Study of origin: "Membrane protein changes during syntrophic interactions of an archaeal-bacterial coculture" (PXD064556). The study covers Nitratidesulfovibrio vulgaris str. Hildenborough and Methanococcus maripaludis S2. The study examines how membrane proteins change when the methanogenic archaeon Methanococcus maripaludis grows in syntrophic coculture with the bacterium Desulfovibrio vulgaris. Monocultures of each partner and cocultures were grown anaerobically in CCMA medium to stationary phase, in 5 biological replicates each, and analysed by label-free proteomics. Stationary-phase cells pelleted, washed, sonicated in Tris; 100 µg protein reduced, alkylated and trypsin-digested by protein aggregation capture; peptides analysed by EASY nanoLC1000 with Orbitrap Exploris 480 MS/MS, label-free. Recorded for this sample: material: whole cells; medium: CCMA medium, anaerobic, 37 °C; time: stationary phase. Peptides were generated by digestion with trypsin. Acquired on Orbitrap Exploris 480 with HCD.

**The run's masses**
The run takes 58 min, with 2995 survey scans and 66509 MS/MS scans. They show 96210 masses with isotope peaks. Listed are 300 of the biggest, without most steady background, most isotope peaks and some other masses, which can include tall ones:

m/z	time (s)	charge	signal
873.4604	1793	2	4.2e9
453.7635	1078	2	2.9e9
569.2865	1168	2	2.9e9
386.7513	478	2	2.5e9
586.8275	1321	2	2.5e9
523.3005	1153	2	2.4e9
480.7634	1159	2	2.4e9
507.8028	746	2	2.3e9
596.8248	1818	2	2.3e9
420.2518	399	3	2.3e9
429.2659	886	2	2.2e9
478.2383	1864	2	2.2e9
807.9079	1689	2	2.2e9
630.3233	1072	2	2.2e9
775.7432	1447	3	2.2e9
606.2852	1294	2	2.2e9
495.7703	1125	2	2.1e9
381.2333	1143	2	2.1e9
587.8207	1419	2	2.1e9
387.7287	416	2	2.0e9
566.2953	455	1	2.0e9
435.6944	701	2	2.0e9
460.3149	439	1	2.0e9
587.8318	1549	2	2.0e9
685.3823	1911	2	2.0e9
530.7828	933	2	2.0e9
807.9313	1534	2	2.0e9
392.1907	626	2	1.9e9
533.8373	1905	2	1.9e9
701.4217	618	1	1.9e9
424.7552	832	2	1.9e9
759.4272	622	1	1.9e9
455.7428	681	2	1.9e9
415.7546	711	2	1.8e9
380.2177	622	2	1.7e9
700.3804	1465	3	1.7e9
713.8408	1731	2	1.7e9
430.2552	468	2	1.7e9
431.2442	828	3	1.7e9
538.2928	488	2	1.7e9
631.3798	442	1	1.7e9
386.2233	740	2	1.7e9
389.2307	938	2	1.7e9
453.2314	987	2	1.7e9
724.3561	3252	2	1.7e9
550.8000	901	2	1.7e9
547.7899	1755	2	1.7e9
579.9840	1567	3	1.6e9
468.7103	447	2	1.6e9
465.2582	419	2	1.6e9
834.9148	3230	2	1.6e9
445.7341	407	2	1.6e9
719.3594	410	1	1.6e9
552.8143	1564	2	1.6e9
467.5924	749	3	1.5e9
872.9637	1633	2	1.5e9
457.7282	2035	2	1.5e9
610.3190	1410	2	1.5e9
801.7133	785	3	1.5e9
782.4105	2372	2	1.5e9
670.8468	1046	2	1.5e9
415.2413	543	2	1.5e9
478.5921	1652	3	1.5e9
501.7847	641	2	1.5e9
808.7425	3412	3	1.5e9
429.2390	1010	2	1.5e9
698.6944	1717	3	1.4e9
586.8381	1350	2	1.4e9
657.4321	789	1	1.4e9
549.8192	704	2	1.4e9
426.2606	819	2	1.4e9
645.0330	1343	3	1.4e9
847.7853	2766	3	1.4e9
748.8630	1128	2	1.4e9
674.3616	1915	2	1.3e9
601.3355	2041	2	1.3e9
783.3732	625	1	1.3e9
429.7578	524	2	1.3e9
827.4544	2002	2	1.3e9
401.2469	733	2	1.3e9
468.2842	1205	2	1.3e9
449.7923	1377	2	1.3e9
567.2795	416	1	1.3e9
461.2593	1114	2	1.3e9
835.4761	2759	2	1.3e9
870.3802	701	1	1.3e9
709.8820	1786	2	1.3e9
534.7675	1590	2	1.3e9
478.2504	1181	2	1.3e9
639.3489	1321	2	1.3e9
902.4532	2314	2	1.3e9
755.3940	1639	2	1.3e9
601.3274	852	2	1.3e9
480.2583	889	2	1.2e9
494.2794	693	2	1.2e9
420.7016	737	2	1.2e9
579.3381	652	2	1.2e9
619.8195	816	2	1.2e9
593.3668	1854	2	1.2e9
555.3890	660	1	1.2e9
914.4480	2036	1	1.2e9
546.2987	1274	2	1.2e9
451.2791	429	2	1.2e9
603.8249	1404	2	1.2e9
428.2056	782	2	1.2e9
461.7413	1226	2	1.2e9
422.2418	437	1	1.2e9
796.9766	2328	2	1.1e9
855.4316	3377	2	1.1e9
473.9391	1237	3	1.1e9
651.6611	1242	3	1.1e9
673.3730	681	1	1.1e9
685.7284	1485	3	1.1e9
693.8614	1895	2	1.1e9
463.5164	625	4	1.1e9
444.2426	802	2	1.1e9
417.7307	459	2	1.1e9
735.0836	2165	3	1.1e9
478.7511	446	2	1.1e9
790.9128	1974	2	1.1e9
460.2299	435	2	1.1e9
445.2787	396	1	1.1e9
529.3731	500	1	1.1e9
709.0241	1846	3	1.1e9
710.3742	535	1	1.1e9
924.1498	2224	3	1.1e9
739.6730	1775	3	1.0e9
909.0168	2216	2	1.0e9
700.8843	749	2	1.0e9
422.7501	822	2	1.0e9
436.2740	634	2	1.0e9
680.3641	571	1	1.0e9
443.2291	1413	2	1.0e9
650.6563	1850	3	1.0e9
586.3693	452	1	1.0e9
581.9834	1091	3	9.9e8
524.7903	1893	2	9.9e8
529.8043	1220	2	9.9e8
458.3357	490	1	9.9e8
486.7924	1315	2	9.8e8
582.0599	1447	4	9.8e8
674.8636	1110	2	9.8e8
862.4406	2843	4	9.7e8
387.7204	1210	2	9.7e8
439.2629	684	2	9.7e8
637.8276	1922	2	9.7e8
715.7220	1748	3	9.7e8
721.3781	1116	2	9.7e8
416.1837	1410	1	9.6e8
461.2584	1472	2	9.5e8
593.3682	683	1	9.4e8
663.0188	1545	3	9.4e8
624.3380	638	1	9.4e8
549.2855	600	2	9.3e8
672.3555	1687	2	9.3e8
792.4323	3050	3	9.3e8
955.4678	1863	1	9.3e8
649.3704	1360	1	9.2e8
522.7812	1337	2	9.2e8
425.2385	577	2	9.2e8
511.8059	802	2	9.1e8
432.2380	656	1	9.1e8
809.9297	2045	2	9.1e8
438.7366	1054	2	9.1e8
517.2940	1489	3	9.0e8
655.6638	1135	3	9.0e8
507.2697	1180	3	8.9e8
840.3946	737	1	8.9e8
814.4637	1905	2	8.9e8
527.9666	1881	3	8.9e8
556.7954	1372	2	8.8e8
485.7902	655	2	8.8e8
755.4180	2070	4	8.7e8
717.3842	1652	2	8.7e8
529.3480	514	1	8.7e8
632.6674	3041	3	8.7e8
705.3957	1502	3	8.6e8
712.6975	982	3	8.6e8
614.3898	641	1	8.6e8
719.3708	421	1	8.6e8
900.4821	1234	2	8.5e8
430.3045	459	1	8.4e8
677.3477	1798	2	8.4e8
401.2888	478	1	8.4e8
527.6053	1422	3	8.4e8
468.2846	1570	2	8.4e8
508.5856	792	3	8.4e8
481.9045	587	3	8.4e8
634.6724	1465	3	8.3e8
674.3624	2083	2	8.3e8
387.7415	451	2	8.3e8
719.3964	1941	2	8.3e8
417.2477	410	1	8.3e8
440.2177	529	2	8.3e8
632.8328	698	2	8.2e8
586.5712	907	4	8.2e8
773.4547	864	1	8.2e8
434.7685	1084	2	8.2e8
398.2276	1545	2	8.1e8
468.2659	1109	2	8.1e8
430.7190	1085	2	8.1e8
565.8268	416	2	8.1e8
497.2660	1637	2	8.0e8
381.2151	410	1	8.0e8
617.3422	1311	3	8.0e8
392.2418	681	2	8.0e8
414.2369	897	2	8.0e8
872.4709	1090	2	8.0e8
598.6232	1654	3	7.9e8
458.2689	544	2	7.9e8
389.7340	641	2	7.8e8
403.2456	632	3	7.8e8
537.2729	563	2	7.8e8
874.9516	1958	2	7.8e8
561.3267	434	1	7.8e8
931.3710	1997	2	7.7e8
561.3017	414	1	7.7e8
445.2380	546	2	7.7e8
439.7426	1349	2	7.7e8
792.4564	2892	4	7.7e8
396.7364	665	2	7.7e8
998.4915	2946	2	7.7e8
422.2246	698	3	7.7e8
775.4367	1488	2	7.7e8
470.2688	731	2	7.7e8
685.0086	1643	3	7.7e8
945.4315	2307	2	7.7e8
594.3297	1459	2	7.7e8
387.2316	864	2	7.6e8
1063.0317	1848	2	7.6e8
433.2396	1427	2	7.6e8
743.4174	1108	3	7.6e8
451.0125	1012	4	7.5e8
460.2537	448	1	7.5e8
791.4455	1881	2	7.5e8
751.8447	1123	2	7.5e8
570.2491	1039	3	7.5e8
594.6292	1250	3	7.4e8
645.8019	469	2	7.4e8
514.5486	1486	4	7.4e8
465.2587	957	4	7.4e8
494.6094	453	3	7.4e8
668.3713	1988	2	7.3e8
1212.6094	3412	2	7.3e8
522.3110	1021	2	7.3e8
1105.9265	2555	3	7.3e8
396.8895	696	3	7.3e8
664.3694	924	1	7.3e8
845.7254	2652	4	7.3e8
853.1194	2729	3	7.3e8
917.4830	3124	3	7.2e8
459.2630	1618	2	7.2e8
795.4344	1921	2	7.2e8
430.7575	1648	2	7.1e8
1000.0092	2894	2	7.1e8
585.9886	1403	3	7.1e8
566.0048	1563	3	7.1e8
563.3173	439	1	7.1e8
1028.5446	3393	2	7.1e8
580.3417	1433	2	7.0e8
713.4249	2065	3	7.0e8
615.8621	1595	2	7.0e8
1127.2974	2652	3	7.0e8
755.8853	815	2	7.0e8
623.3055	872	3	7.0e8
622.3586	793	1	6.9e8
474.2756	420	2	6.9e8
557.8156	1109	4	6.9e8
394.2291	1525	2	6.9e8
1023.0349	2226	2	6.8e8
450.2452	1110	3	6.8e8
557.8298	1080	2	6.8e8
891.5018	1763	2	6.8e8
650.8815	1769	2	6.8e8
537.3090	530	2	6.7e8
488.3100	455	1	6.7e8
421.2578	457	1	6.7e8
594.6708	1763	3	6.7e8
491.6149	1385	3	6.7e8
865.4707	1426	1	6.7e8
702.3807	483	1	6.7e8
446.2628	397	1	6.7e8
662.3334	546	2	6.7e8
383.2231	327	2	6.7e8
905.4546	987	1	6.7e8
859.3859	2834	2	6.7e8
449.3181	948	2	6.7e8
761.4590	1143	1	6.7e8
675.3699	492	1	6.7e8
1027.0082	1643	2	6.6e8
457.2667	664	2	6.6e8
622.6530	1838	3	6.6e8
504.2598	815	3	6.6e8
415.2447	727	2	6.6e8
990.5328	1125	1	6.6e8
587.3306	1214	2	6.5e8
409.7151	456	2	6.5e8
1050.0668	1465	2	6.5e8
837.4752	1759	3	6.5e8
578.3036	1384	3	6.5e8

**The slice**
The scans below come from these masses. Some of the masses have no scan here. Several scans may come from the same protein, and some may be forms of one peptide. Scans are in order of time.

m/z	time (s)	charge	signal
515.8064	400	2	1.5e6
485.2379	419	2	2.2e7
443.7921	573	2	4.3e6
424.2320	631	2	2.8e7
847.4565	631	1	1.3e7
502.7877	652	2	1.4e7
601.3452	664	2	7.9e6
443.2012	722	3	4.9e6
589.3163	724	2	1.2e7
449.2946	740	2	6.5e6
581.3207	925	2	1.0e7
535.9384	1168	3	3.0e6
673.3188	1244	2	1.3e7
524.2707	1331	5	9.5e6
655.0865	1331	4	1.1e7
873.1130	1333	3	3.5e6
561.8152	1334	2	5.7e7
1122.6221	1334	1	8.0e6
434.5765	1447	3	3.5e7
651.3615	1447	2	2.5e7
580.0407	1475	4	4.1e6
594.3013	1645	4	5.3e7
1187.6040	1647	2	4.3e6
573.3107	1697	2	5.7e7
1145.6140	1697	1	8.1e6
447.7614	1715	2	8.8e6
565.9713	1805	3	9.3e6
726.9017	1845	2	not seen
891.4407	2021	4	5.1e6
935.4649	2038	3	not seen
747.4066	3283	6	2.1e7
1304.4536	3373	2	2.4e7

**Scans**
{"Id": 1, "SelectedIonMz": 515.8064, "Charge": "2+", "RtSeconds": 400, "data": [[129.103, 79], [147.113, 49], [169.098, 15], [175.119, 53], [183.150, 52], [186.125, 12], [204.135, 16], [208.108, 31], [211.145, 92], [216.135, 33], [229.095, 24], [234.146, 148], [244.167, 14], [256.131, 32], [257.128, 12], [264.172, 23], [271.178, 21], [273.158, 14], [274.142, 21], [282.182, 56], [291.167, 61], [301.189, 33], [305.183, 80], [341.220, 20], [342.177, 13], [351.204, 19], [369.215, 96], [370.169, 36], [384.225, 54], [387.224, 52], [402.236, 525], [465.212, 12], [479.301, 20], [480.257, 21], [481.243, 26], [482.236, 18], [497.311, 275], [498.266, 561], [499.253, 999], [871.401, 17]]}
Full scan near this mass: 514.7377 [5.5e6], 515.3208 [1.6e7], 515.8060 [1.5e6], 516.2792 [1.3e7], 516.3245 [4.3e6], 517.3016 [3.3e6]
Ion assignments: no assignments
Likeliest peptide: no reliable match

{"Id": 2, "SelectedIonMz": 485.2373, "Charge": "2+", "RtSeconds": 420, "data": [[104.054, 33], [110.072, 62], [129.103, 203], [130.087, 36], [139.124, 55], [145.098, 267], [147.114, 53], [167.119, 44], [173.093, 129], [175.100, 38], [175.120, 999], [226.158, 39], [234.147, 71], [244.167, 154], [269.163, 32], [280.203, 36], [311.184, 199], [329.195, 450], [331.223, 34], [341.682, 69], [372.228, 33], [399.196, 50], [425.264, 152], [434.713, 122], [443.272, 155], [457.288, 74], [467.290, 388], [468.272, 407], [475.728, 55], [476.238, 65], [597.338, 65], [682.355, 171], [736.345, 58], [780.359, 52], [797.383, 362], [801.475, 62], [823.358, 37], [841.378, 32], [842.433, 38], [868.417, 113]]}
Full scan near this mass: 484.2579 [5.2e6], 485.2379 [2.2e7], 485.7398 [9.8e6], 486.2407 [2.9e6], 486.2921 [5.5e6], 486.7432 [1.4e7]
Ion assignments: 129.103 -> y1-H2O; 130.087 -> y1-NH3; 145.098 -> a2; 147.114 -> y1; 173.093 -> b2; 234.147 -> y2; 341.682 -> y5++; 399.196 -> y6++; 434.713 -> y7++; 476.238 -> prec-H2O++; 682.355 -> y5; 780.359 -> y6-NH3; 797.383 -> y6; 823.358 -> b7; 868.417 -> y7
Likeliest peptide: TADYRESK
Confidence: almost certain
Close rivals: none close
Source protein: pyruvate carboxylase (Dvul_1328, A0A0H3A7S6, Nitratidesulfovibrio vulgaris)

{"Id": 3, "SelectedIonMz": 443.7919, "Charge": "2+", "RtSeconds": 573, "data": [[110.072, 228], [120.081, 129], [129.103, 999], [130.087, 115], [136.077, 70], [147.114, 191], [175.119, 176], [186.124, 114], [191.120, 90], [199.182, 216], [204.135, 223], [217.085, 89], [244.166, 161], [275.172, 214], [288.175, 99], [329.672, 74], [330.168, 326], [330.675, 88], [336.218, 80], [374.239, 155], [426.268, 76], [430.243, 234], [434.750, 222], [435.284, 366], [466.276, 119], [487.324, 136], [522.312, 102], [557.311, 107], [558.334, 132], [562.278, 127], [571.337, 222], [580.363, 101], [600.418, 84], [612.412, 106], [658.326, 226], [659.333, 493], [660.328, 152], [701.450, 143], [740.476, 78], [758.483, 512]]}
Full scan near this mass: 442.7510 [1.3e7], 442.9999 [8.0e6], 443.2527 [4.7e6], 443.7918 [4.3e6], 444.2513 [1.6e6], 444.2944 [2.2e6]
Ion assignments: 129.103 -> y1-H2O; 130.087 -> y1-NH3; 147.114 -> y1; 186.124 -> b2; 204.135 -> y2; 244.166 -> y5++; 275.172 -> y3; 374.239 -> y4; 435.284 -> prec-NH3++; 487.324 -> y5; 600.418 -> y6; 612.412 -> b6; 701.450 -> y7; 740.476 -> b8; 758.483 -> y8
Likeliest peptide: KGTIIVAGK
Confidence: almost certain
Close rivals: none close
Source protein: formylmethanofuran dehydrogenase (fmdC, Q6LZW3, Methanococcus maripaludis)

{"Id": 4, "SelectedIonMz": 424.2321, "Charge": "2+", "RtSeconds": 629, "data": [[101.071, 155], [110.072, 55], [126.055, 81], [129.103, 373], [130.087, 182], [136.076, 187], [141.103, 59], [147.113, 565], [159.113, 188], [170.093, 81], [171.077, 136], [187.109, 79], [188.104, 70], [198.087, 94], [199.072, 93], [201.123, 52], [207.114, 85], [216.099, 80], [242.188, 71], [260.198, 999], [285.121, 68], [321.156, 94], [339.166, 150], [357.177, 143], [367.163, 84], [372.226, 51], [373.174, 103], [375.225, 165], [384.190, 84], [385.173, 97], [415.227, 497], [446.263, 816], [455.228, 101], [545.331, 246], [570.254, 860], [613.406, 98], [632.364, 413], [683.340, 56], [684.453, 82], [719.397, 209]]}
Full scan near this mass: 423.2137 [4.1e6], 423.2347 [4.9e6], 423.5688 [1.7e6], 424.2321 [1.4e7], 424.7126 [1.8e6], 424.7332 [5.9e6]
Ion assignments: 101.071 -> a1; 129.103 -> y1-H2O; 130.087 -> y1-NH3; 147.113 -> y1; 159.113 -> int SV-CO; 187.109 -> int SV; 188.104 -> a2; 198.087 -> b2-H2O; 199.072 -> b2-NH3; 216.099 -> b2; 242.188 -> y2-H2O; 260.198 -> y2; 285.121 -> b3-H2O; 373.174 -> int SVAD; 375.225 -> y3; 384.190 -> b4-H2O; 385.173 -> b4-NH3; 415.227 -> prec-H2O++; 446.263 -> y4; 455.228 -> b5-H2O; 545.331 -> y5; 570.254 -> b6-H2O; 632.364 -> y6; 683.340 -> b7-H2O; 719.397 -> y7
Likeliest peptide: QSSVADIK
Confidence: almost certain
Close rivals: none close
Source protein: pyruvate carboxylase (Dvul_1328, A0A0H3A7S6, Nitratidesulfovibrio vulgaris)

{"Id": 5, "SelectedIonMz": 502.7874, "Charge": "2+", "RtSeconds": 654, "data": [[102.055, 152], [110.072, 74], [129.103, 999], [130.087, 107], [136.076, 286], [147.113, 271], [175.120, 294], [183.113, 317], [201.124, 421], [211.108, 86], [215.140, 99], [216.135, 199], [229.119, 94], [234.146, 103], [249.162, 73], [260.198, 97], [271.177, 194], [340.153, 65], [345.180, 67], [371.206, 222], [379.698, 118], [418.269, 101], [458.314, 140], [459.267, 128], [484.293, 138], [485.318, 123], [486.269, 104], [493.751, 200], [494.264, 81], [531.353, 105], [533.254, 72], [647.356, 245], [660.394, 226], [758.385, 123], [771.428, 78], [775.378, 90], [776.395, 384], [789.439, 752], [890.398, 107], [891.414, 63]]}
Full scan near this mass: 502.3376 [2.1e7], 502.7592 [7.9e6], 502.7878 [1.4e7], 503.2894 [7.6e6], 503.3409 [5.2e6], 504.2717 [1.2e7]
Ion assignments: 102.055 -> immonium E; 129.103 -> y1-H2O; 130.087 -> y1-NH3; 147.113 -> y1; 201.124 -> y4-NH3++; 216.135 -> b2; 260.198 -> y2; 345.180 -> b3; 418.269 -> y4; 459.267 -> y8++; 531.353 -> y5; 660.394 -> y6; 771.428 -> y7-H2O; 789.439 -> y7
Likeliest peptide: SKEEISALK
Confidence: almost certain
Close rivals: none close
Source protein: formylmethanofuran dehydrogenase (fmdC, Q6LZW3, Methanococcus maripaludis)

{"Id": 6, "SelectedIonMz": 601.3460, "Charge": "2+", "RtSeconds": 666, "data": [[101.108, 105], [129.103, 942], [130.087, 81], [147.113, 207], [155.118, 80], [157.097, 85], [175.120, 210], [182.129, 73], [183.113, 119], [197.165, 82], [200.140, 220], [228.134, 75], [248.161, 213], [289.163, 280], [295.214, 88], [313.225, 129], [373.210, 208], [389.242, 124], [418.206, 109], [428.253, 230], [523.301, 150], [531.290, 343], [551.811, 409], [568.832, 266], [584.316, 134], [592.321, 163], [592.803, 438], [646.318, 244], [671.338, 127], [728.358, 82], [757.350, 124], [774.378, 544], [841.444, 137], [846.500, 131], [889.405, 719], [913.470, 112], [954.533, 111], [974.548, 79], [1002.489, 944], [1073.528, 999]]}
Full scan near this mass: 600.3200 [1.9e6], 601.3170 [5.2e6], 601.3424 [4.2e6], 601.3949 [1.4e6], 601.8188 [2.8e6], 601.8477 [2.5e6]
Ion assignments: no assignments
Likeliest peptide: unassigned
Some peaks fit a peptide that may have been co-isolated: KALDQDIENR, 2+, precursor 601.32. Ions: 175.120 -> y1; 200.140 -> b2; 289.163 -> y2; 313.225 -> b3; 418.206 -> y3; 428.253 -> b4; 531.290 -> y4; 646.318 -> y5; 671.338 -> b6; 774.378 -> y6; 889.405 -> y7; 1002.489 -> y8; 1073.528 -> y9

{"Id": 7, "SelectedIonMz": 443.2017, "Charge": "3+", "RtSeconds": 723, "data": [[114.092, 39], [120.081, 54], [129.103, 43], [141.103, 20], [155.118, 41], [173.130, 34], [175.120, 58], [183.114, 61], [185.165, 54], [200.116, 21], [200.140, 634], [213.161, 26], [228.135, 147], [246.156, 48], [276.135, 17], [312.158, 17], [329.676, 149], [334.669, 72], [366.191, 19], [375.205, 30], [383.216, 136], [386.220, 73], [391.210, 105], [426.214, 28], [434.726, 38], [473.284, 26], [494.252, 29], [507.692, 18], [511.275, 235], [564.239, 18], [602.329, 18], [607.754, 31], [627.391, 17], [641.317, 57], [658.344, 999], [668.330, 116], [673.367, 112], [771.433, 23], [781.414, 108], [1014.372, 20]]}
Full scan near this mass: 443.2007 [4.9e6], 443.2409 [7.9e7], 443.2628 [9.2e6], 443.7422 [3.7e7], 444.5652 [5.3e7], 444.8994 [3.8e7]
Ion assignments: no assignments
Likeliest peptide: unidentified

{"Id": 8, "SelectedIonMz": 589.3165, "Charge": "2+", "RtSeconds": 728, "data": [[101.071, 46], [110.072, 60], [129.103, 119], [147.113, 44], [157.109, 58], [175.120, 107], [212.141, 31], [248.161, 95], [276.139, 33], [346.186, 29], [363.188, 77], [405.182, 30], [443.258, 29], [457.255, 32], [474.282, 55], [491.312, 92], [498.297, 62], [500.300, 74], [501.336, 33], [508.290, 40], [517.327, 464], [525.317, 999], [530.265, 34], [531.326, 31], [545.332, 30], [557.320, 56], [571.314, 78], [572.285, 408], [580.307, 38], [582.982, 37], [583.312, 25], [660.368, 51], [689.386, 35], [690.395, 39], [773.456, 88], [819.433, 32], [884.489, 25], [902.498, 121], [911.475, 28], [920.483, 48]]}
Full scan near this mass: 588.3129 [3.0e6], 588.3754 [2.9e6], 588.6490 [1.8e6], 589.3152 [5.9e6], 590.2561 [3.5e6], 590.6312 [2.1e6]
Ion assignments: 157.109 -> y1-H2O; 175.120 -> y1; 212.141 -> b2-CH4SO; 276.139 -> b2; 405.182 -> b3; 531.326 -> y5; 557.320 -> prec-CH4SO++; 580.307 -> prec-H2O++; 583.312 -> b5-CH4SO; 660.368 -> y6; 773.456 -> y7; 884.489 -> y8-H2O; 902.498 -> y8
Likeliest peptide: M[Oxidation]KELETAIAR
Confidence: highly likely
Close rivals: none close
Source protein: CBS domain (MMP0863, Q6LYX2, Methanococcus maripaludis)

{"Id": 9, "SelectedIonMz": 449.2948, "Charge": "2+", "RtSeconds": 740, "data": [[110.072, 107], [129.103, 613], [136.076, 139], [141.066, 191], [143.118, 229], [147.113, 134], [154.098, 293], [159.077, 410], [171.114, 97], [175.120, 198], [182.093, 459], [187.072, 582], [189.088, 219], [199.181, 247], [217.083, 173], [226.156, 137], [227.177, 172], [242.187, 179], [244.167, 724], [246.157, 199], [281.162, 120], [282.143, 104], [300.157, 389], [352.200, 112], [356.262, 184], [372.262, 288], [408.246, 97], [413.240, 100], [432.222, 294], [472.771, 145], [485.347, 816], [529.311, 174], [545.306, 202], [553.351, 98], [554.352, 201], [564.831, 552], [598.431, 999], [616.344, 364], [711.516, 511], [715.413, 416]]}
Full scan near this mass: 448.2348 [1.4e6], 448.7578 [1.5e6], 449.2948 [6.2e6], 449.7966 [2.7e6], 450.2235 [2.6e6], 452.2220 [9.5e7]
Ion assignments: 129.103 -> y1-H2O; 147.113 -> y1; 159.077 -> a2; 187.072 -> b2; 199.181 -> int II-CO; 226.156 -> y2-H2O; 227.177 -> int II; 242.187 -> int LK; 244.167 -> y2; 282.143 -> b3-H2O; 300.157 -> b3; 356.262 -> y6++; 372.262 -> y3; 413.240 -> b4; 485.347 -> y4; 598.431 -> y5; 711.516 -> y6
Likeliest peptide: GEIILKPK
Confidence: almost certain
Close rivals: none close
Source protein: formylmethanofuran dehydrogenase (fmdC, Q6LZW3, Methanococcus maripaludis)

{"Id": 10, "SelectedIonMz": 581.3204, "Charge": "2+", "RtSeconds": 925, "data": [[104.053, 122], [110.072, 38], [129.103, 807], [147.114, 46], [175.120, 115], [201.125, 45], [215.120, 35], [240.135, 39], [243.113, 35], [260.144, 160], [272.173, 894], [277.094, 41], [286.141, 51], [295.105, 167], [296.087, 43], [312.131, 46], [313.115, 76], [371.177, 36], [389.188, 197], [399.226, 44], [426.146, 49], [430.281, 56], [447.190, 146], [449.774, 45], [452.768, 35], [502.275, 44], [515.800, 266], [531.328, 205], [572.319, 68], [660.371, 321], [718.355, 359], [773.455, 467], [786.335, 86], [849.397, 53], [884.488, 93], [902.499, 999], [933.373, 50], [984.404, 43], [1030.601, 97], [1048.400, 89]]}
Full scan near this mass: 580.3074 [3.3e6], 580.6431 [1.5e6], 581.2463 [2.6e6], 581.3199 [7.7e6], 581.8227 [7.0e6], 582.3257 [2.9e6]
Compared with scan 8, this peptide measures about 15.99 Da lighter. Recurring here: that scan's y1, y5, y6, y7 and y8. Shifted by that mass: that scan's b2 to 260.144, b3 to 389.188.
Ion assignments: 104.053 -> immonium M; 175.120 -> y1; 260.144 -> b2; 371.177 -> b3-H2O; 389.188 -> b3; 430.281 -> y4; 502.275 -> b4; 515.800 -> y9++; 531.328 -> y5; 572.319 -> prec-H2O++; 660.371 -> y6; 773.455 -> y7; 884.488 -> y8-H2O; 902.499 -> y8; 1030.601 -> y9
Likeliest peptide: MKELETAIAR
Confidence: almost certain
Close rivals: none close
Source protein: CBS domain (MMP0863, Q6LYX2, Methanococcus maripaludis)

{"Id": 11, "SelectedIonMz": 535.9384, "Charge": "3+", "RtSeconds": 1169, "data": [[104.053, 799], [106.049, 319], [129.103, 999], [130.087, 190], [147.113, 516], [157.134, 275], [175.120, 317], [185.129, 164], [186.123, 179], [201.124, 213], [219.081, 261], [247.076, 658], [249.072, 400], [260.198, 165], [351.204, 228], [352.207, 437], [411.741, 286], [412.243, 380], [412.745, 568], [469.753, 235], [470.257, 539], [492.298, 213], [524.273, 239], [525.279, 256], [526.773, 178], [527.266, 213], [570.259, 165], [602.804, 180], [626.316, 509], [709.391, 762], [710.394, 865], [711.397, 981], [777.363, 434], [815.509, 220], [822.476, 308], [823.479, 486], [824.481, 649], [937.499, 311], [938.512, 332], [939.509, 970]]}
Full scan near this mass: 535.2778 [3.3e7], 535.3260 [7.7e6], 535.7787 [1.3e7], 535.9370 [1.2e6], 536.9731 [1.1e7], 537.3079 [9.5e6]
Ion assignments: 104.053 -> immonium M; 175.120 -> y1; 570.259 -> b6-H2O; 602.804 -> y11++; 777.363 -> y7
Likeliest peptide: QSSVADIKGVEMADR
Confidence: about even
Close rivals: none close
Source protein: pyruvate carboxylase (Dvul_1328, A0A0H3A7S6, Nitratidesulfovibrio vulgaris), if the peptide is right
Probably co-isolated: MDIGKFTEK, 2+, precursor 534.77. Ions: 147.113 -> y1; 247.076 -> b2; 524.273 -> y4; 709.391 -> y6; 822.476 -> y7; 937.499 -> y8

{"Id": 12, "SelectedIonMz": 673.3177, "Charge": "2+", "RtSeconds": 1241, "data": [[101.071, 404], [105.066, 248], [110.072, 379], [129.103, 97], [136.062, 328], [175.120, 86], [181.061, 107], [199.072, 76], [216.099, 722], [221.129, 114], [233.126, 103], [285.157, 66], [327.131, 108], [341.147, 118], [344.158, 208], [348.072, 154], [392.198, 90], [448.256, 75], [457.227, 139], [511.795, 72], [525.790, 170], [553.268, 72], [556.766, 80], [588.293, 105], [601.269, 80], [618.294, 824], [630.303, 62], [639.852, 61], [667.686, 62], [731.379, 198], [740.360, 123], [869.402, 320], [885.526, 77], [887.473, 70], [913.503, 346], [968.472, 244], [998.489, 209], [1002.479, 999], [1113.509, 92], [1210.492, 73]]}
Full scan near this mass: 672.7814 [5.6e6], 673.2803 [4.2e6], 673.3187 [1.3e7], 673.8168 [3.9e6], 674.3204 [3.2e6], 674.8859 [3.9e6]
Ion assignments: no assignments
Likeliest peptide: not identified

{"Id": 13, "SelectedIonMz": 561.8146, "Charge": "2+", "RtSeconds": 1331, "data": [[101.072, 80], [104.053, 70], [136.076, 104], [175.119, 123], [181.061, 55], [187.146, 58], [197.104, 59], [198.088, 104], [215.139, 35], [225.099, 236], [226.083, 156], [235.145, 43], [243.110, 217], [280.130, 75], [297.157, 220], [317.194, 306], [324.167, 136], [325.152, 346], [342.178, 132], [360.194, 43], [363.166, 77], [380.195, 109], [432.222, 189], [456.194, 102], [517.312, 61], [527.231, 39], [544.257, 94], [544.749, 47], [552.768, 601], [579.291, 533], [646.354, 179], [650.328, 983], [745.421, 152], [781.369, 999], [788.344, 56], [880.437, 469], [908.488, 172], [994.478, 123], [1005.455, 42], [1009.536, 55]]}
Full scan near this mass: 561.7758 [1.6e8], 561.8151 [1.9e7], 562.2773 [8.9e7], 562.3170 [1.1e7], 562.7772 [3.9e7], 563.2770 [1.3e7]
Ion assignments: 101.072 -> immonium Q; 136.076 -> immonium Y; 175.119 -> y1; 187.146 -> a2; 215.139 -> b2; 360.194 -> b3-H2O; 517.312 -> y4; 646.354 -> y5; 745.421 -> y6; 908.488 -> y7; 1009.536 -> y8
Likeliest peptide: LTYVETLQR
Confidence: highly likely
Close rivals: none close
Source protein: Uridylate kinase (pyrH, Q72DQ8, Nitratidesulfovibrio vulgaris)
Probably co-isolated: QNVMAFDAAR, 2+, precursor 561.78. Ions: 243.110 -> b2; 317.194 -> y3; 342.178 -> b3; 432.222 -> y4; 544.257 -> b5; 579.291 -> y5; 650.328 -> y6; 781.369 -> y7; 880.437 -> y8; 994.478 -> y9

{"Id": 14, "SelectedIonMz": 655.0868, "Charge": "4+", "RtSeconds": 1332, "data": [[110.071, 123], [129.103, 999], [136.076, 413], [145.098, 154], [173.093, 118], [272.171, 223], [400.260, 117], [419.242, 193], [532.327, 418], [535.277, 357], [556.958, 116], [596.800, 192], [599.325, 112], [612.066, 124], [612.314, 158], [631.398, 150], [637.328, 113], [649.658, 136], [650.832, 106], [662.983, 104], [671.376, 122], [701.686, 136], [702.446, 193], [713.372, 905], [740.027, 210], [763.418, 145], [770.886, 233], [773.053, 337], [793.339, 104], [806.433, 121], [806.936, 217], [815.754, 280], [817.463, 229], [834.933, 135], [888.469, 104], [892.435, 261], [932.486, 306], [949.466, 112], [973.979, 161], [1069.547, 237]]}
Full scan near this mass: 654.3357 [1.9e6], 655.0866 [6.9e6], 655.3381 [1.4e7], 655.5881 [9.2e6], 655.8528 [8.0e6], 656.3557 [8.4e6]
Ion assignments: 110.071 -> immonium H; 136.076 -> immonium Y; 145.098 -> a2; 173.093 -> b2; 272.171 -> y2; 400.260 -> b4; 419.242 -> y3; 532.327 -> y4; 535.277 -> y9++; 556.958 -> y14+++; 596.800 -> b11++; 599.325 -> y10++; 612.066 -> y21++++; 612.314 -> y21++++ isotope; 631.398 -> y5; 637.328 -> y22++++; 649.658 -> y16+++; 650.832 -> prec-NH3++++; 662.983 -> b18+++; 671.376 -> b7; 701.686 -> y18+++; 713.372 -> y12++; 740.027 -> y19+++; 770.886 -> y13++; 773.053 -> y20+++; 815.754 -> y21+++; 817.463 -> y7; 834.933 -> y14++; 932.486 -> y8; 949.466 -> b9; 973.979 -> y16++; 1069.547 -> y9
Likeliest peptide: ATKVDGVYDKDPMKHDDAVLFPR
Confidence: almost certain
Close rivals: none close
Source protein: Uridylate kinase (pyrH, Q72DQ8, Nitratidesulfovibrio vulgaris)

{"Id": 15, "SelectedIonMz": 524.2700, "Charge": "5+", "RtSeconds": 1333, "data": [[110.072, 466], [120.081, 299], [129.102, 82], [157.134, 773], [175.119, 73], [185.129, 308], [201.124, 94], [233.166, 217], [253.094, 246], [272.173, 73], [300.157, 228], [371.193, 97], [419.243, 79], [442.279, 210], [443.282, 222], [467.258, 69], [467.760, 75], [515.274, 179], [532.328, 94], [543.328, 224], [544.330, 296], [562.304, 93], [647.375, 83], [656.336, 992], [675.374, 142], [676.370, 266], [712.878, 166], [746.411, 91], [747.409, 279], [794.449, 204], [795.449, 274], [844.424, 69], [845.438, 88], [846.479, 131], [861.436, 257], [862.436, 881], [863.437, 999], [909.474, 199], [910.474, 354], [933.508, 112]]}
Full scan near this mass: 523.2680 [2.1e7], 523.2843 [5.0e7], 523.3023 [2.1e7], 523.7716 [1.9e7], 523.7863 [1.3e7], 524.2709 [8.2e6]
Same neutral mass as scan 14, in a different charge state and at about the same time. Recurring here: that scan's y2, y3 and y4.
Ion assignments: 110.072 -> immonium H; 120.081 -> immonium F; 175.119 -> y1; 272.173 -> y2; 419.243 -> y3; 532.328 -> y4; 656.336 -> y11-NH3++
Likeliest peptide: ATKVDGVYDKDPMKHDDAVLFPR
Confidence: about even
Close rivals: none close
Source protein: Uridylate kinase (pyrH, Q72DQ8, Nitratidesulfovibrio vulgaris), if the peptide is right
Probably co-isolated: AIDAMTPIGR, 2+, precursor 522.78. Ions: 185.129 -> b2; 300.157 -> b3; 371.193 -> b4; 442.279 -> y4; 543.328 -> y5

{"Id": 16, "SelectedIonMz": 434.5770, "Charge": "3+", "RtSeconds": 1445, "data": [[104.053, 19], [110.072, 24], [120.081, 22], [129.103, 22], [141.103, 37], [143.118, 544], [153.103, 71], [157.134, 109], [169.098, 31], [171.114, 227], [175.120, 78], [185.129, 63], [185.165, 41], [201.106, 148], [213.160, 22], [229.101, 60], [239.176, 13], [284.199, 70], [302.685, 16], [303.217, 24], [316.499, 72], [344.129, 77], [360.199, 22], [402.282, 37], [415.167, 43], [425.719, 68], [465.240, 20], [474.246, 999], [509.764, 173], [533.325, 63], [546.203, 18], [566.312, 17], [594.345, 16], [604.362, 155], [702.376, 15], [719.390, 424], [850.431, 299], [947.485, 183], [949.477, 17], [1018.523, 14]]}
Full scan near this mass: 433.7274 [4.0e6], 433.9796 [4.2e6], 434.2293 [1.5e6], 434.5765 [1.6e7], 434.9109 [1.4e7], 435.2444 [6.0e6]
Ion assignments: 104.053 -> immonium M; 141.103 -> int AP-CO; 143.118 -> a2; 153.103 -> b2-H2O; 157.134 -> int LA-CO; 169.098 -> int AP; 171.114 -> b2; 175.120 -> y1; 185.129 -> int LA; 185.165 -> int VL-CO; 201.106 -> int PM-CO; 213.160 -> int VL; 229.101 -> int PM; 284.199 -> b3; 302.685 -> y5++; 303.217 -> y2; 344.129 -> int PMD; 360.199 -> y6++; 402.282 -> y3; 415.167 -> int APMD; 425.719 -> y7++; 465.240 -> y8-H2O++; 474.246 -> y8++; 509.764 -> y9++; 533.325 -> y4; 546.203 -> int PMDAM; 566.312 -> y10++; 604.362 -> y5; 719.390 -> y6; 850.431 -> y7; 947.485 -> y8; 1018.523 -> y9
Likeliest peptide: AVLAPMDAMVKR
Confidence: almost certain
Close rivals: none close
Source protein: pyruvate carboxylase (Dvul_1328, A0A0H3A7S6, Nitratidesulfovibrio vulgaris)

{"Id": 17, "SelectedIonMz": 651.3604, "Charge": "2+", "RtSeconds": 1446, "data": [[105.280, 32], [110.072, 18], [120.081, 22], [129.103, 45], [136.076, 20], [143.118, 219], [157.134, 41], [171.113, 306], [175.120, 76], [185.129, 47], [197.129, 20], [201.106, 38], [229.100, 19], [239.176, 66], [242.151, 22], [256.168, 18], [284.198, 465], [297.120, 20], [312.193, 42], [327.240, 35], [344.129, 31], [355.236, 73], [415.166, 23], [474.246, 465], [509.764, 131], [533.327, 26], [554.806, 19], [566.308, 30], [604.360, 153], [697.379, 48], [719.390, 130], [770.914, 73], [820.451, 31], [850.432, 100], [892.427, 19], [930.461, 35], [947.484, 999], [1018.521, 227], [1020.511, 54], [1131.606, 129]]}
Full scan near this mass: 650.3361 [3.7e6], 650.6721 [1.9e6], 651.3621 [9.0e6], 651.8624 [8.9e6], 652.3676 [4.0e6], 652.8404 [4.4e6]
The same neutral mass as scan 16, in a different charge state and at about the same time. The peaks in common include scan 16's y5, y6, y7, y8, y8++, y9, y9++ and y10++.
Ion assignments: 143.118 -> a2; 157.134 -> int LA-CO; 171.113 -> b2; 175.120 -> y1; 185.129 -> int LA; 201.106 -> int PM-CO; 229.100 -> int PM; 284.198 -> b3; 327.240 -> a4; 344.129 -> int PMD; 355.236 -> b4; 415.166 -> int APMD; 474.246 -> y8++; 509.764 -> y9++; 533.327 -> y4; 566.308 -> y10++; 604.360 -> y5; 719.390 -> y6; 850.432 -> y7; 930.461 -> y8-NH3; 947.484 -> y8; 1018.521 -> y9; 1131.606 -> y10
Likeliest peptide: AVLAPMDAMVKR
Confidence: almost certain
Close rivals: none close
Source protein: pyruvate carboxylase (Dvul_1328, A0A0H3A7S6, Nitratidesulfovibrio vulgaris)

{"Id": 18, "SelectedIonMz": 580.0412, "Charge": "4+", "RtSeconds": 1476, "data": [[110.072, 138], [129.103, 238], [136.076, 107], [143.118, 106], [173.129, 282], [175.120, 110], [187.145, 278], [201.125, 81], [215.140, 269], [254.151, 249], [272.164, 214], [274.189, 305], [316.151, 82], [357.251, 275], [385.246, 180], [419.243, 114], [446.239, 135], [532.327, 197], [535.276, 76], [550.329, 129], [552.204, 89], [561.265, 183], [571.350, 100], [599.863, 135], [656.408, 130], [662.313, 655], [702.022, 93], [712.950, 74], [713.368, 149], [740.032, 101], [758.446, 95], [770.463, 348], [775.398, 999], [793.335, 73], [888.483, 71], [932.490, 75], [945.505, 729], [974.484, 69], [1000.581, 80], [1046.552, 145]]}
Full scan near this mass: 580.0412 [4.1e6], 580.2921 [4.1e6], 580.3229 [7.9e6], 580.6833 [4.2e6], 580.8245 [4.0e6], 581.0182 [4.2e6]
Compared with scan 14, the neutral mass is about 300.18 Da lighter. Shared peaks include scan 14's y3, y4, y8, y9++, y12++ and y19+++.
Ion assignments: 110.072 -> immonium H; 136.076 -> immonium Y; 175.120 -> y1; 419.243 -> y3; 532.327 -> y4; 535.276 -> y9++; 713.368 -> y12++; 740.032 -> y19+++; 932.490 -> y8
Likeliest peptide: VDGVYDKDPMKHDDAVLFPR
Confidence: highly likely
Close rivals: none close
Source protein: Uridylate kinase (pyrH, Q72DQ8, Nitratidesulfovibrio vulgaris)
Probably co-isolated: LTGILTDGDVR, 2+, precursor 580.32. Ions: 215.140 -> b2; 272.164 -> b3; 274.189 -> y2; 385.246 -> b4; 446.239 -> y4; 561.265 -> y5; 662.313 -> y6; 775.398 -> y7; 888.483 -> y8; 945.505 -> y9; 1046.552 -> y10

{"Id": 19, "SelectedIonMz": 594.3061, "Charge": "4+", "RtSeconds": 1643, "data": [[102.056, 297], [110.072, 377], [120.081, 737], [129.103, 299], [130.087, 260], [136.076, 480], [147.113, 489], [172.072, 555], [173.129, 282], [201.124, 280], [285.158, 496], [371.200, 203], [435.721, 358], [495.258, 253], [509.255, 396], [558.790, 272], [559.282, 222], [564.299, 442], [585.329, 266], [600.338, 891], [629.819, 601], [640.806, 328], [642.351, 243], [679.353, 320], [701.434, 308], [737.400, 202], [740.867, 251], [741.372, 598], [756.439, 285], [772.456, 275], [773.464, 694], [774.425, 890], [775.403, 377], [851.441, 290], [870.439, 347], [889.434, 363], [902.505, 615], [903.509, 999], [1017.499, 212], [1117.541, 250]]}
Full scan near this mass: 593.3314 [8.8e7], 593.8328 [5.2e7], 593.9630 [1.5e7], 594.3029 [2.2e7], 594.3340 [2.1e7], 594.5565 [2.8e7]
Ion assignments: 102.056 -> immonium E; 110.072 -> immonium H; 120.081 -> immonium F; 129.103 -> y1-H2O; 130.087 -> y1-NH3; 136.076 -> immonium Y; 147.113 -> y1; 371.200 -> b6++; 435.721 -> b7++; 509.255 -> b8++; 558.790 -> b9++; 564.299 -> y10++; 600.338 -> y6; 629.819 -> y11++; 679.353 -> y12++; 737.400 -> y7; 851.441 -> y8; 870.439 -> b7; 1017.499 -> b8
Likeliest peptide: RKPTEEEFVMYLNHPGDAIK
Confidence: highly likely
Close rivals: none close
Source protein: pyruvate carboxylase (Dvul_1328, A0A0H3A7S6, Nitratidesulfovibrio vulgaris)

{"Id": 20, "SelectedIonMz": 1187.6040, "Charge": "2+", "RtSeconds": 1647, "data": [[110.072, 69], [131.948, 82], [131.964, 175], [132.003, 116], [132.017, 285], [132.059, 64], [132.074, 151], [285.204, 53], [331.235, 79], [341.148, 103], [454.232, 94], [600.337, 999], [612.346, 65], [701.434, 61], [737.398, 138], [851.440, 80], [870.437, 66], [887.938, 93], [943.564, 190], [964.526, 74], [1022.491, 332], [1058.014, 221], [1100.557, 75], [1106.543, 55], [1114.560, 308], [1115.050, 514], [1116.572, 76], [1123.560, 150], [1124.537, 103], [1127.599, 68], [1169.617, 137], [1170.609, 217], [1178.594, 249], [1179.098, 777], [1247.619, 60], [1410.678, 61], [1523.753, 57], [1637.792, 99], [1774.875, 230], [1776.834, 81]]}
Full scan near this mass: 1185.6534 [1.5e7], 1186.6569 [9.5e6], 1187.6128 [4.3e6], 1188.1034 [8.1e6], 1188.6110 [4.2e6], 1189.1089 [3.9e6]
Same neutral mass as scan 19, at another charge and at about the same time. The peaks in common include that scan's b7, y6, y7 and y8.
Ion assignments: 110.072 -> immonium H; 285.204 -> b2; 331.235 -> y3; 341.148 -> int PGDA; 454.232 -> int PGDAI; 600.337 -> y6; 612.346 -> b5; 737.398 -> y7; 851.440 -> y8; 870.437 -> b7; 887.938 -> b14++; 964.526 -> y9; 1022.491 -> b17++; 1058.014 -> b18++; 1100.557 -> y19-H2O++; 1114.560 -> b19++; 1116.572 -> b9; 1127.599 -> y10; 1178.594 -> prec-H2O++; 1179.098 -> prec-NH3++; 1247.619 -> b10; 1410.678 -> b11; 1523.753 -> b12; 1637.792 -> b13; 1774.875 -> b14
Likeliest peptide: RKPTEEEFVMYLNHPGDAIK
Confidence: almost certain
Close rivals: none close
Source protein: pyruvate carboxylase (Dvul_1328, A0A0H3A7S6, Nitratidesulfovibrio vulgaris)

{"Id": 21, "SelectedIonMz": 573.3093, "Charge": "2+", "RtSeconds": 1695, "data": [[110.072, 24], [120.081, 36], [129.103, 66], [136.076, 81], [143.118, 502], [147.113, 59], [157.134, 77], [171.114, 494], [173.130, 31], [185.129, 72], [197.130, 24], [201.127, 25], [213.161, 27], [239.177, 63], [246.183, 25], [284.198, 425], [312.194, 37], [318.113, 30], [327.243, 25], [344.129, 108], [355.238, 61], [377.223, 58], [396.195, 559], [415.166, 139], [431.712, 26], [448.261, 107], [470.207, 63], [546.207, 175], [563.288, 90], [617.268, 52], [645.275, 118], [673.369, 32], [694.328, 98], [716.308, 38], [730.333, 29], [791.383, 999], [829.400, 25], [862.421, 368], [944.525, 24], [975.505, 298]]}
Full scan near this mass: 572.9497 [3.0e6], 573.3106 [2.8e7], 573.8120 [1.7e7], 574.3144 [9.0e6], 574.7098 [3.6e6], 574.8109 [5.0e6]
Relative to scan 17, this peptide measures about 156.10 Da lighter. Recurring here: that scan's b2, b3 and b4. Moved by the same mass: scan 17's y4 to 377.223 (y3 here), y5 to 448.261 (y4 here), y6 to 563.288 (y5 here), y7 to 694.328 (y6 here), y8 to 791.383 (y7 here).
Ion assignments: 129.103 -> y1-H2O; 143.118 -> a2; 147.113 -> y1; 157.134 -> int LA-CO; 171.114 -> b2; 185.129 -> int LA; 213.161 -> int VL; 246.183 -> y2; 284.198 -> b3; 318.113 -> int MDA; 327.243 -> a4; 344.129 -> int PMD; 355.238 -> b4; 377.223 -> y3; 396.195 -> y7++; 415.166 -> int APMD; 431.712 -> y8++; 448.261 -> y4; 546.207 -> int PMDAM; 563.288 -> y5; 645.275 -> int PMDAMV; 694.328 -> y6; 791.383 -> y7; 862.421 -> y8; 975.505 -> y9
Likeliest peptide: AVLAPMDAMVK
Confidence: almost certain
Close rivals: none close
Source protein: pyruvate carboxylase (Dvul_1328, A0A0H3A7S6, Nitratidesulfovibrio vulgaris)

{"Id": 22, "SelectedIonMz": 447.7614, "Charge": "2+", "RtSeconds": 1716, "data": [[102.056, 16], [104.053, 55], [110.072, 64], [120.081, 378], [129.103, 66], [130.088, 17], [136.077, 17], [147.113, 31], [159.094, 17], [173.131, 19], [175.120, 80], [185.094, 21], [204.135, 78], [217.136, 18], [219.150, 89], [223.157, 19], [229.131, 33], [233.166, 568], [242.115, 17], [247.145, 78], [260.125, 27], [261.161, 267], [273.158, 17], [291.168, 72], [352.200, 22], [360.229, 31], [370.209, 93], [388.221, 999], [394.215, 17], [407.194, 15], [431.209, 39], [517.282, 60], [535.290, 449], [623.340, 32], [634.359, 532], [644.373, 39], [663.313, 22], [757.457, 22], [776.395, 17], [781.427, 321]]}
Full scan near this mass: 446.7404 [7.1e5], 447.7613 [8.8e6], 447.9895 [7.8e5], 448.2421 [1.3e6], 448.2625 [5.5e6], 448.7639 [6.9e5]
Ion assignments: 120.081 -> immonium F; 129.103 -> y1-H2O; 130.088 -> y1-NH3; 147.113 -> y1; 185.094 -> int PS; 204.135 -> y2; 219.150 -> int FV-CO; 233.166 -> a2; 242.115 -> int PSG; 247.145 -> int FV; 261.161 -> b2; 273.158 -> y3-H2O; 291.168 -> y3; 360.229 -> b3; 370.209 -> y4-H2O; 388.221 -> y4; 394.215 -> int FVF; 517.282 -> y5-H2O; 535.290 -> y5; 634.359 -> y6; 781.427 -> y7
Likeliest peptide: IFVFPSGK
Confidence: almost certain
Close rivals: none close
Source protein: Phosphomevalonate dehydratase small subunit (MMP0902, Q6LYT5, Methanococcus maripaludis)

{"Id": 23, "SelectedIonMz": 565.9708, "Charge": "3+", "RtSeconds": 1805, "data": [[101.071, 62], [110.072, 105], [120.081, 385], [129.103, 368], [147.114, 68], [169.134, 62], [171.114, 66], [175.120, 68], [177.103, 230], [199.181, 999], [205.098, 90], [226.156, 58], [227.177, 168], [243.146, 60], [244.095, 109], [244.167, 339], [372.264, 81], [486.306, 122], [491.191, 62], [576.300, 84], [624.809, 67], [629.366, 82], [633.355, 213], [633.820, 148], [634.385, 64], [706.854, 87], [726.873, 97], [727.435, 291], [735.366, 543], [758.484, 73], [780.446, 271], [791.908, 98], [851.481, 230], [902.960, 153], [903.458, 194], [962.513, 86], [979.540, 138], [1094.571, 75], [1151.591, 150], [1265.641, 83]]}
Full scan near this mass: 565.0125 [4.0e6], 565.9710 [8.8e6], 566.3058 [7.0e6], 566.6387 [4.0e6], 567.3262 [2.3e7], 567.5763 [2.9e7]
Ion assignments: 101.071 -> immonium Q; 120.081 -> immonium F; 129.103 -> y1-H2O; 147.114 -> y1; 171.114 -> int IG; 177.103 -> int GF-CO; 199.181 -> a2; 205.098 -> int GF; 226.156 -> y2-H2O; 227.177 -> b2; 243.146 -> int NK; 244.095 -> int DQ; 244.167 -> y2; 372.264 -> y3; 486.306 -> y4; 576.300 -> y10++; 624.809 -> y11-NH3++; 706.854 -> y12++; 726.873 -> b13++; 735.366 -> y13++; 780.446 -> y6; 791.908 -> y14++; 851.481 -> y7; 962.513 -> y8-NH3; 979.540 -> y8; 1094.571 -> y9; 1151.591 -> y10; 1265.641 -> y11
Likeliest peptide: LIGFNGDQAFFNKPK
Confidence: almost certain
Close rivals: none close
Source protein: formylmethanofuran dehydrogenase (fmdC, Q6LZW3, Methanococcus maripaludis)

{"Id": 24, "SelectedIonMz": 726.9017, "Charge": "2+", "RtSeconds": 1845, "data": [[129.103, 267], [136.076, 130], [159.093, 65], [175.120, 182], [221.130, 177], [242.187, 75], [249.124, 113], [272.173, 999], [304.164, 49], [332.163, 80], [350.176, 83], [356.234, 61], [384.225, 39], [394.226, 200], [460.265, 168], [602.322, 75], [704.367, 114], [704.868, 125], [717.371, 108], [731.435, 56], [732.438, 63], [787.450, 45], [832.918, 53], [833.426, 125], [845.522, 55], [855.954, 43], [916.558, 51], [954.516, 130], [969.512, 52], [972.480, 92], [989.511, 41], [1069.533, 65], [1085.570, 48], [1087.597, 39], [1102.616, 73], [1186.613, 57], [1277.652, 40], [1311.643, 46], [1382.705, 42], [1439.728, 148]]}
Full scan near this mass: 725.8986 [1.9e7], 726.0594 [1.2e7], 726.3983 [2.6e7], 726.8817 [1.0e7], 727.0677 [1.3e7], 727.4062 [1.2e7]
Ion assignments: no assignments
Likeliest peptide: unassigned

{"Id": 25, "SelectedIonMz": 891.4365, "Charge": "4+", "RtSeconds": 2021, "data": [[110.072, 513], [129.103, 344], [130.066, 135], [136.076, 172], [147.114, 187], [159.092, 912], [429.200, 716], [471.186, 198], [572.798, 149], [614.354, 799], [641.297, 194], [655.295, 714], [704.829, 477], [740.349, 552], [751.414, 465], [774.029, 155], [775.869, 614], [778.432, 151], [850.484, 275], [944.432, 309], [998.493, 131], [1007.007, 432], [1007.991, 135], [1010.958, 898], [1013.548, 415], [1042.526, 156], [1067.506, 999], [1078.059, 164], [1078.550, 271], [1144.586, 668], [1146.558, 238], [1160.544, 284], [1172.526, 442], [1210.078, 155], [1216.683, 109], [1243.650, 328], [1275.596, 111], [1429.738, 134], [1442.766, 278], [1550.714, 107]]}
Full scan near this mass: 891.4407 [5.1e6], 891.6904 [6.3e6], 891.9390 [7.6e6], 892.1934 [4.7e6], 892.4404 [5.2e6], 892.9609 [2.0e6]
Ion assignments: 110.072 -> immonium H; 129.103 -> a2; 136.076 -> immonium Y; 147.114 -> y1; 159.092 -> immonium W; 471.186 -> int PSNGD; 572.798 -> y10++; 614.354 -> y6; 655.295 -> b12++; 704.829 -> b13++; 740.349 -> b14++; 751.414 -> y7; 774.029 -> b22+++; 775.869 -> b15++; 850.484 -> y8; 944.432 -> b9; 998.493 -> y18-NH3++; 1007.007 -> y18++; 1010.958 -> b20++; 1013.548 -> y9; 1042.526 -> y19++; 1067.506 -> b21++; 1144.586 -> y10; 1160.544 -> b22++; 1172.526 -> b11; 1210.078 -> b23++; 1243.650 -> y11; 1275.596 -> b24++; 1429.738 -> y12
Likeliest peptide: GVEMADRANPMHVAAPSNGDLWVMYVHPGDVVK
Confidence: highly likely
Close rivals: none close
Source protein: pyruvate carboxylase (Dvul_1328, A0A0H3A7S6, Nitratidesulfovibrio vulgaris)

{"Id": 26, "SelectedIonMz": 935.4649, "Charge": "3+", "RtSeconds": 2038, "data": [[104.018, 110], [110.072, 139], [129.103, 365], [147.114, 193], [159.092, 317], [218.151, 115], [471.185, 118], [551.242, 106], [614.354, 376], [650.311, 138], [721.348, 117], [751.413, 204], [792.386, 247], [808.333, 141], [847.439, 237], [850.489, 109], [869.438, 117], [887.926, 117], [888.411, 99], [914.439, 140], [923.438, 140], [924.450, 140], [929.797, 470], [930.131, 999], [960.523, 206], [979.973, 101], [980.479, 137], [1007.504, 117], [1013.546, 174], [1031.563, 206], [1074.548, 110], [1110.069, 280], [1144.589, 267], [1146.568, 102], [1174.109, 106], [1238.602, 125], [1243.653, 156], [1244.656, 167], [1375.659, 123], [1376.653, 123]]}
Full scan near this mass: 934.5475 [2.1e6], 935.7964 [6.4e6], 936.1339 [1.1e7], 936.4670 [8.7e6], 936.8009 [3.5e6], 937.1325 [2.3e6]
Compared with scan 25, the neutral mass is about 758.34 Da lighter. Shared peaks include that scan's y1, y6, y7, y8, y9, y10 and y11.
Ion assignments: 110.072 -> immonium H; 129.103 -> y1-H2O; 147.114 -> y1; 159.092 -> immonium W; 471.185 -> int PSNGD; 551.242 -> b5; 614.354 -> y6; 650.311 -> b6; 721.348 -> b7; 751.413 -> y7; 792.386 -> b8; 850.489 -> y8; 929.797 -> prec-NH3+++; 930.131 -> prec-NH3+++ isotope; 1013.546 -> y9; 1144.589 -> y10; 1243.653 -> y11; 1244.656 -> y11 isotope; 1375.659 -> b14; 1376.653 -> b14 isotope
Likeliest peptide: ANPMHVAAPSNGDLWVMYVHPGDVVK
Confidence: highly likely
Close rivals: none close
Source protein: pyruvate carboxylase (Dvul_1328, A0A0H3A7S6, Nitratidesulfovibrio vulgaris)

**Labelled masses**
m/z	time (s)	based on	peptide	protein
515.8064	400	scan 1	unlabelled	-
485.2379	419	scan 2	TADYRESK	pyruvate carboxylase (A0A0H3A7S6)
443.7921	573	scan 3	KGTIIVAGK	fmdC
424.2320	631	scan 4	QSSVADIK	pyruvate carboxylase (A0A0H3A7S6)
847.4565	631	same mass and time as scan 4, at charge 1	QSSVADIK	pyruvate carboxylase (A0A0H3A7S6)
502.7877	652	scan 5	SKEEISALK	fmdC
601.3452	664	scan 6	unlabelled	-
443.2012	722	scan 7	unlabelled	-
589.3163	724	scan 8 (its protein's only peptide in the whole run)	M[Oxidation]KELETAIAR	CBS domain (Q6LYX2) (rests on one peptide)
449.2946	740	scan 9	GEIILKPK	fmdC
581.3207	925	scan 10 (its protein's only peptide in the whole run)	MKELETAIAR	CBS domain (Q6LYX2) (rests on one peptide)
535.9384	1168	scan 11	QSSVADIKGVEMADR (uncertain)	pyruvate carboxylase (A0A0H3A7S6), if the peptide is right
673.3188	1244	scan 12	unlabelled	-
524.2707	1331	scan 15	ATKVDGVYDKDPMKHDDAVLFPR (uncertain)	pyrH, if the peptide is right
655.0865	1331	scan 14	ATKVDGVYDKDPMKHDDAVLFPR	pyrH
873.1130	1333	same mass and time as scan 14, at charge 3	ATKVDGVYDKDPMKHDDAVLFPR	pyrH
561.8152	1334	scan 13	LTYVETLQR	pyrH
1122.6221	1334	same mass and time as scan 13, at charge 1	LTYVETLQR	pyrH
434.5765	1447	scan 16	AVLAPMDAMVKR	pyruvate carboxylase (A0A0H3A7S6)
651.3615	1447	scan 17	AVLAPMDAMVKR	pyruvate carboxylase (A0A0H3A7S6)
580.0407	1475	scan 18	VDGVYDKDPMKHDDAVLFPR	pyrH
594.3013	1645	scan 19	RKPTEEEFVMYLNHPGDAIK	pyruvate carboxylase (A0A0H3A7S6)
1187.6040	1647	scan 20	RKPTEEEFVMYLNHPGDAIK	pyruvate carboxylase (A0A0H3A7S6)
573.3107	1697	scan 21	AVLAPMDAMVK	pyruvate carboxylase (A0A0H3A7S6)
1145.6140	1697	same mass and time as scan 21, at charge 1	AVLAPMDAMVK	pyruvate carboxylase (A0A0H3A7S6)
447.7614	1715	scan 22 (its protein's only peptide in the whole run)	IFVFPSGK	Phosphomevalonate dehydratase small subunit (Q6LYT5) (rests on one peptide)
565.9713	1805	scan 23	LIGFNGDQAFFNKPK	fmdC
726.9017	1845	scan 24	unlabelled	-
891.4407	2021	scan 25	GVEMADRANPMHVAAPSNGDLWVMYVHPGDVVK	pyruvate carboxylase (A0A0H3A7S6)
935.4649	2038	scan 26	ANPMHVAAPSNGDLWVMYVHPGDVVK	pyruvate carboxylase (A0A0H3A7S6)
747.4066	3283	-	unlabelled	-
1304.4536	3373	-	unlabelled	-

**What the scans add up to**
- Scans 2, 4, 16, 17, 19, 20, 21, 25 and 26: 7 peptides of pyruvate carboxylase (Dvul_1328, A0A0H3A7S6, Nitratidesulfovibrio vulgaris). These scans cover residues 1016-1035, 1109-1149, 1165-1176 and 1180-1187 of its 1234 residues. Scan 11 may belong here too.
- Scans 3, 5, 9 and 23: 4 peptides of formylmethanofuran dehydrogenase (fmdC, Q6LZW3, Methanococcus maripaludis). These scans cover residues 2-9, 30-38, 206-214 and 244-258 of its 415 residues.
- Scans 13, 14 and 18: 3 peptides of Uridylate kinase (pyrH, Q72DQ8, Nitratidesulfovibrio vulgaris). These scans cover residues 161-192 of its 238 residues. Scan 15 may belong here too.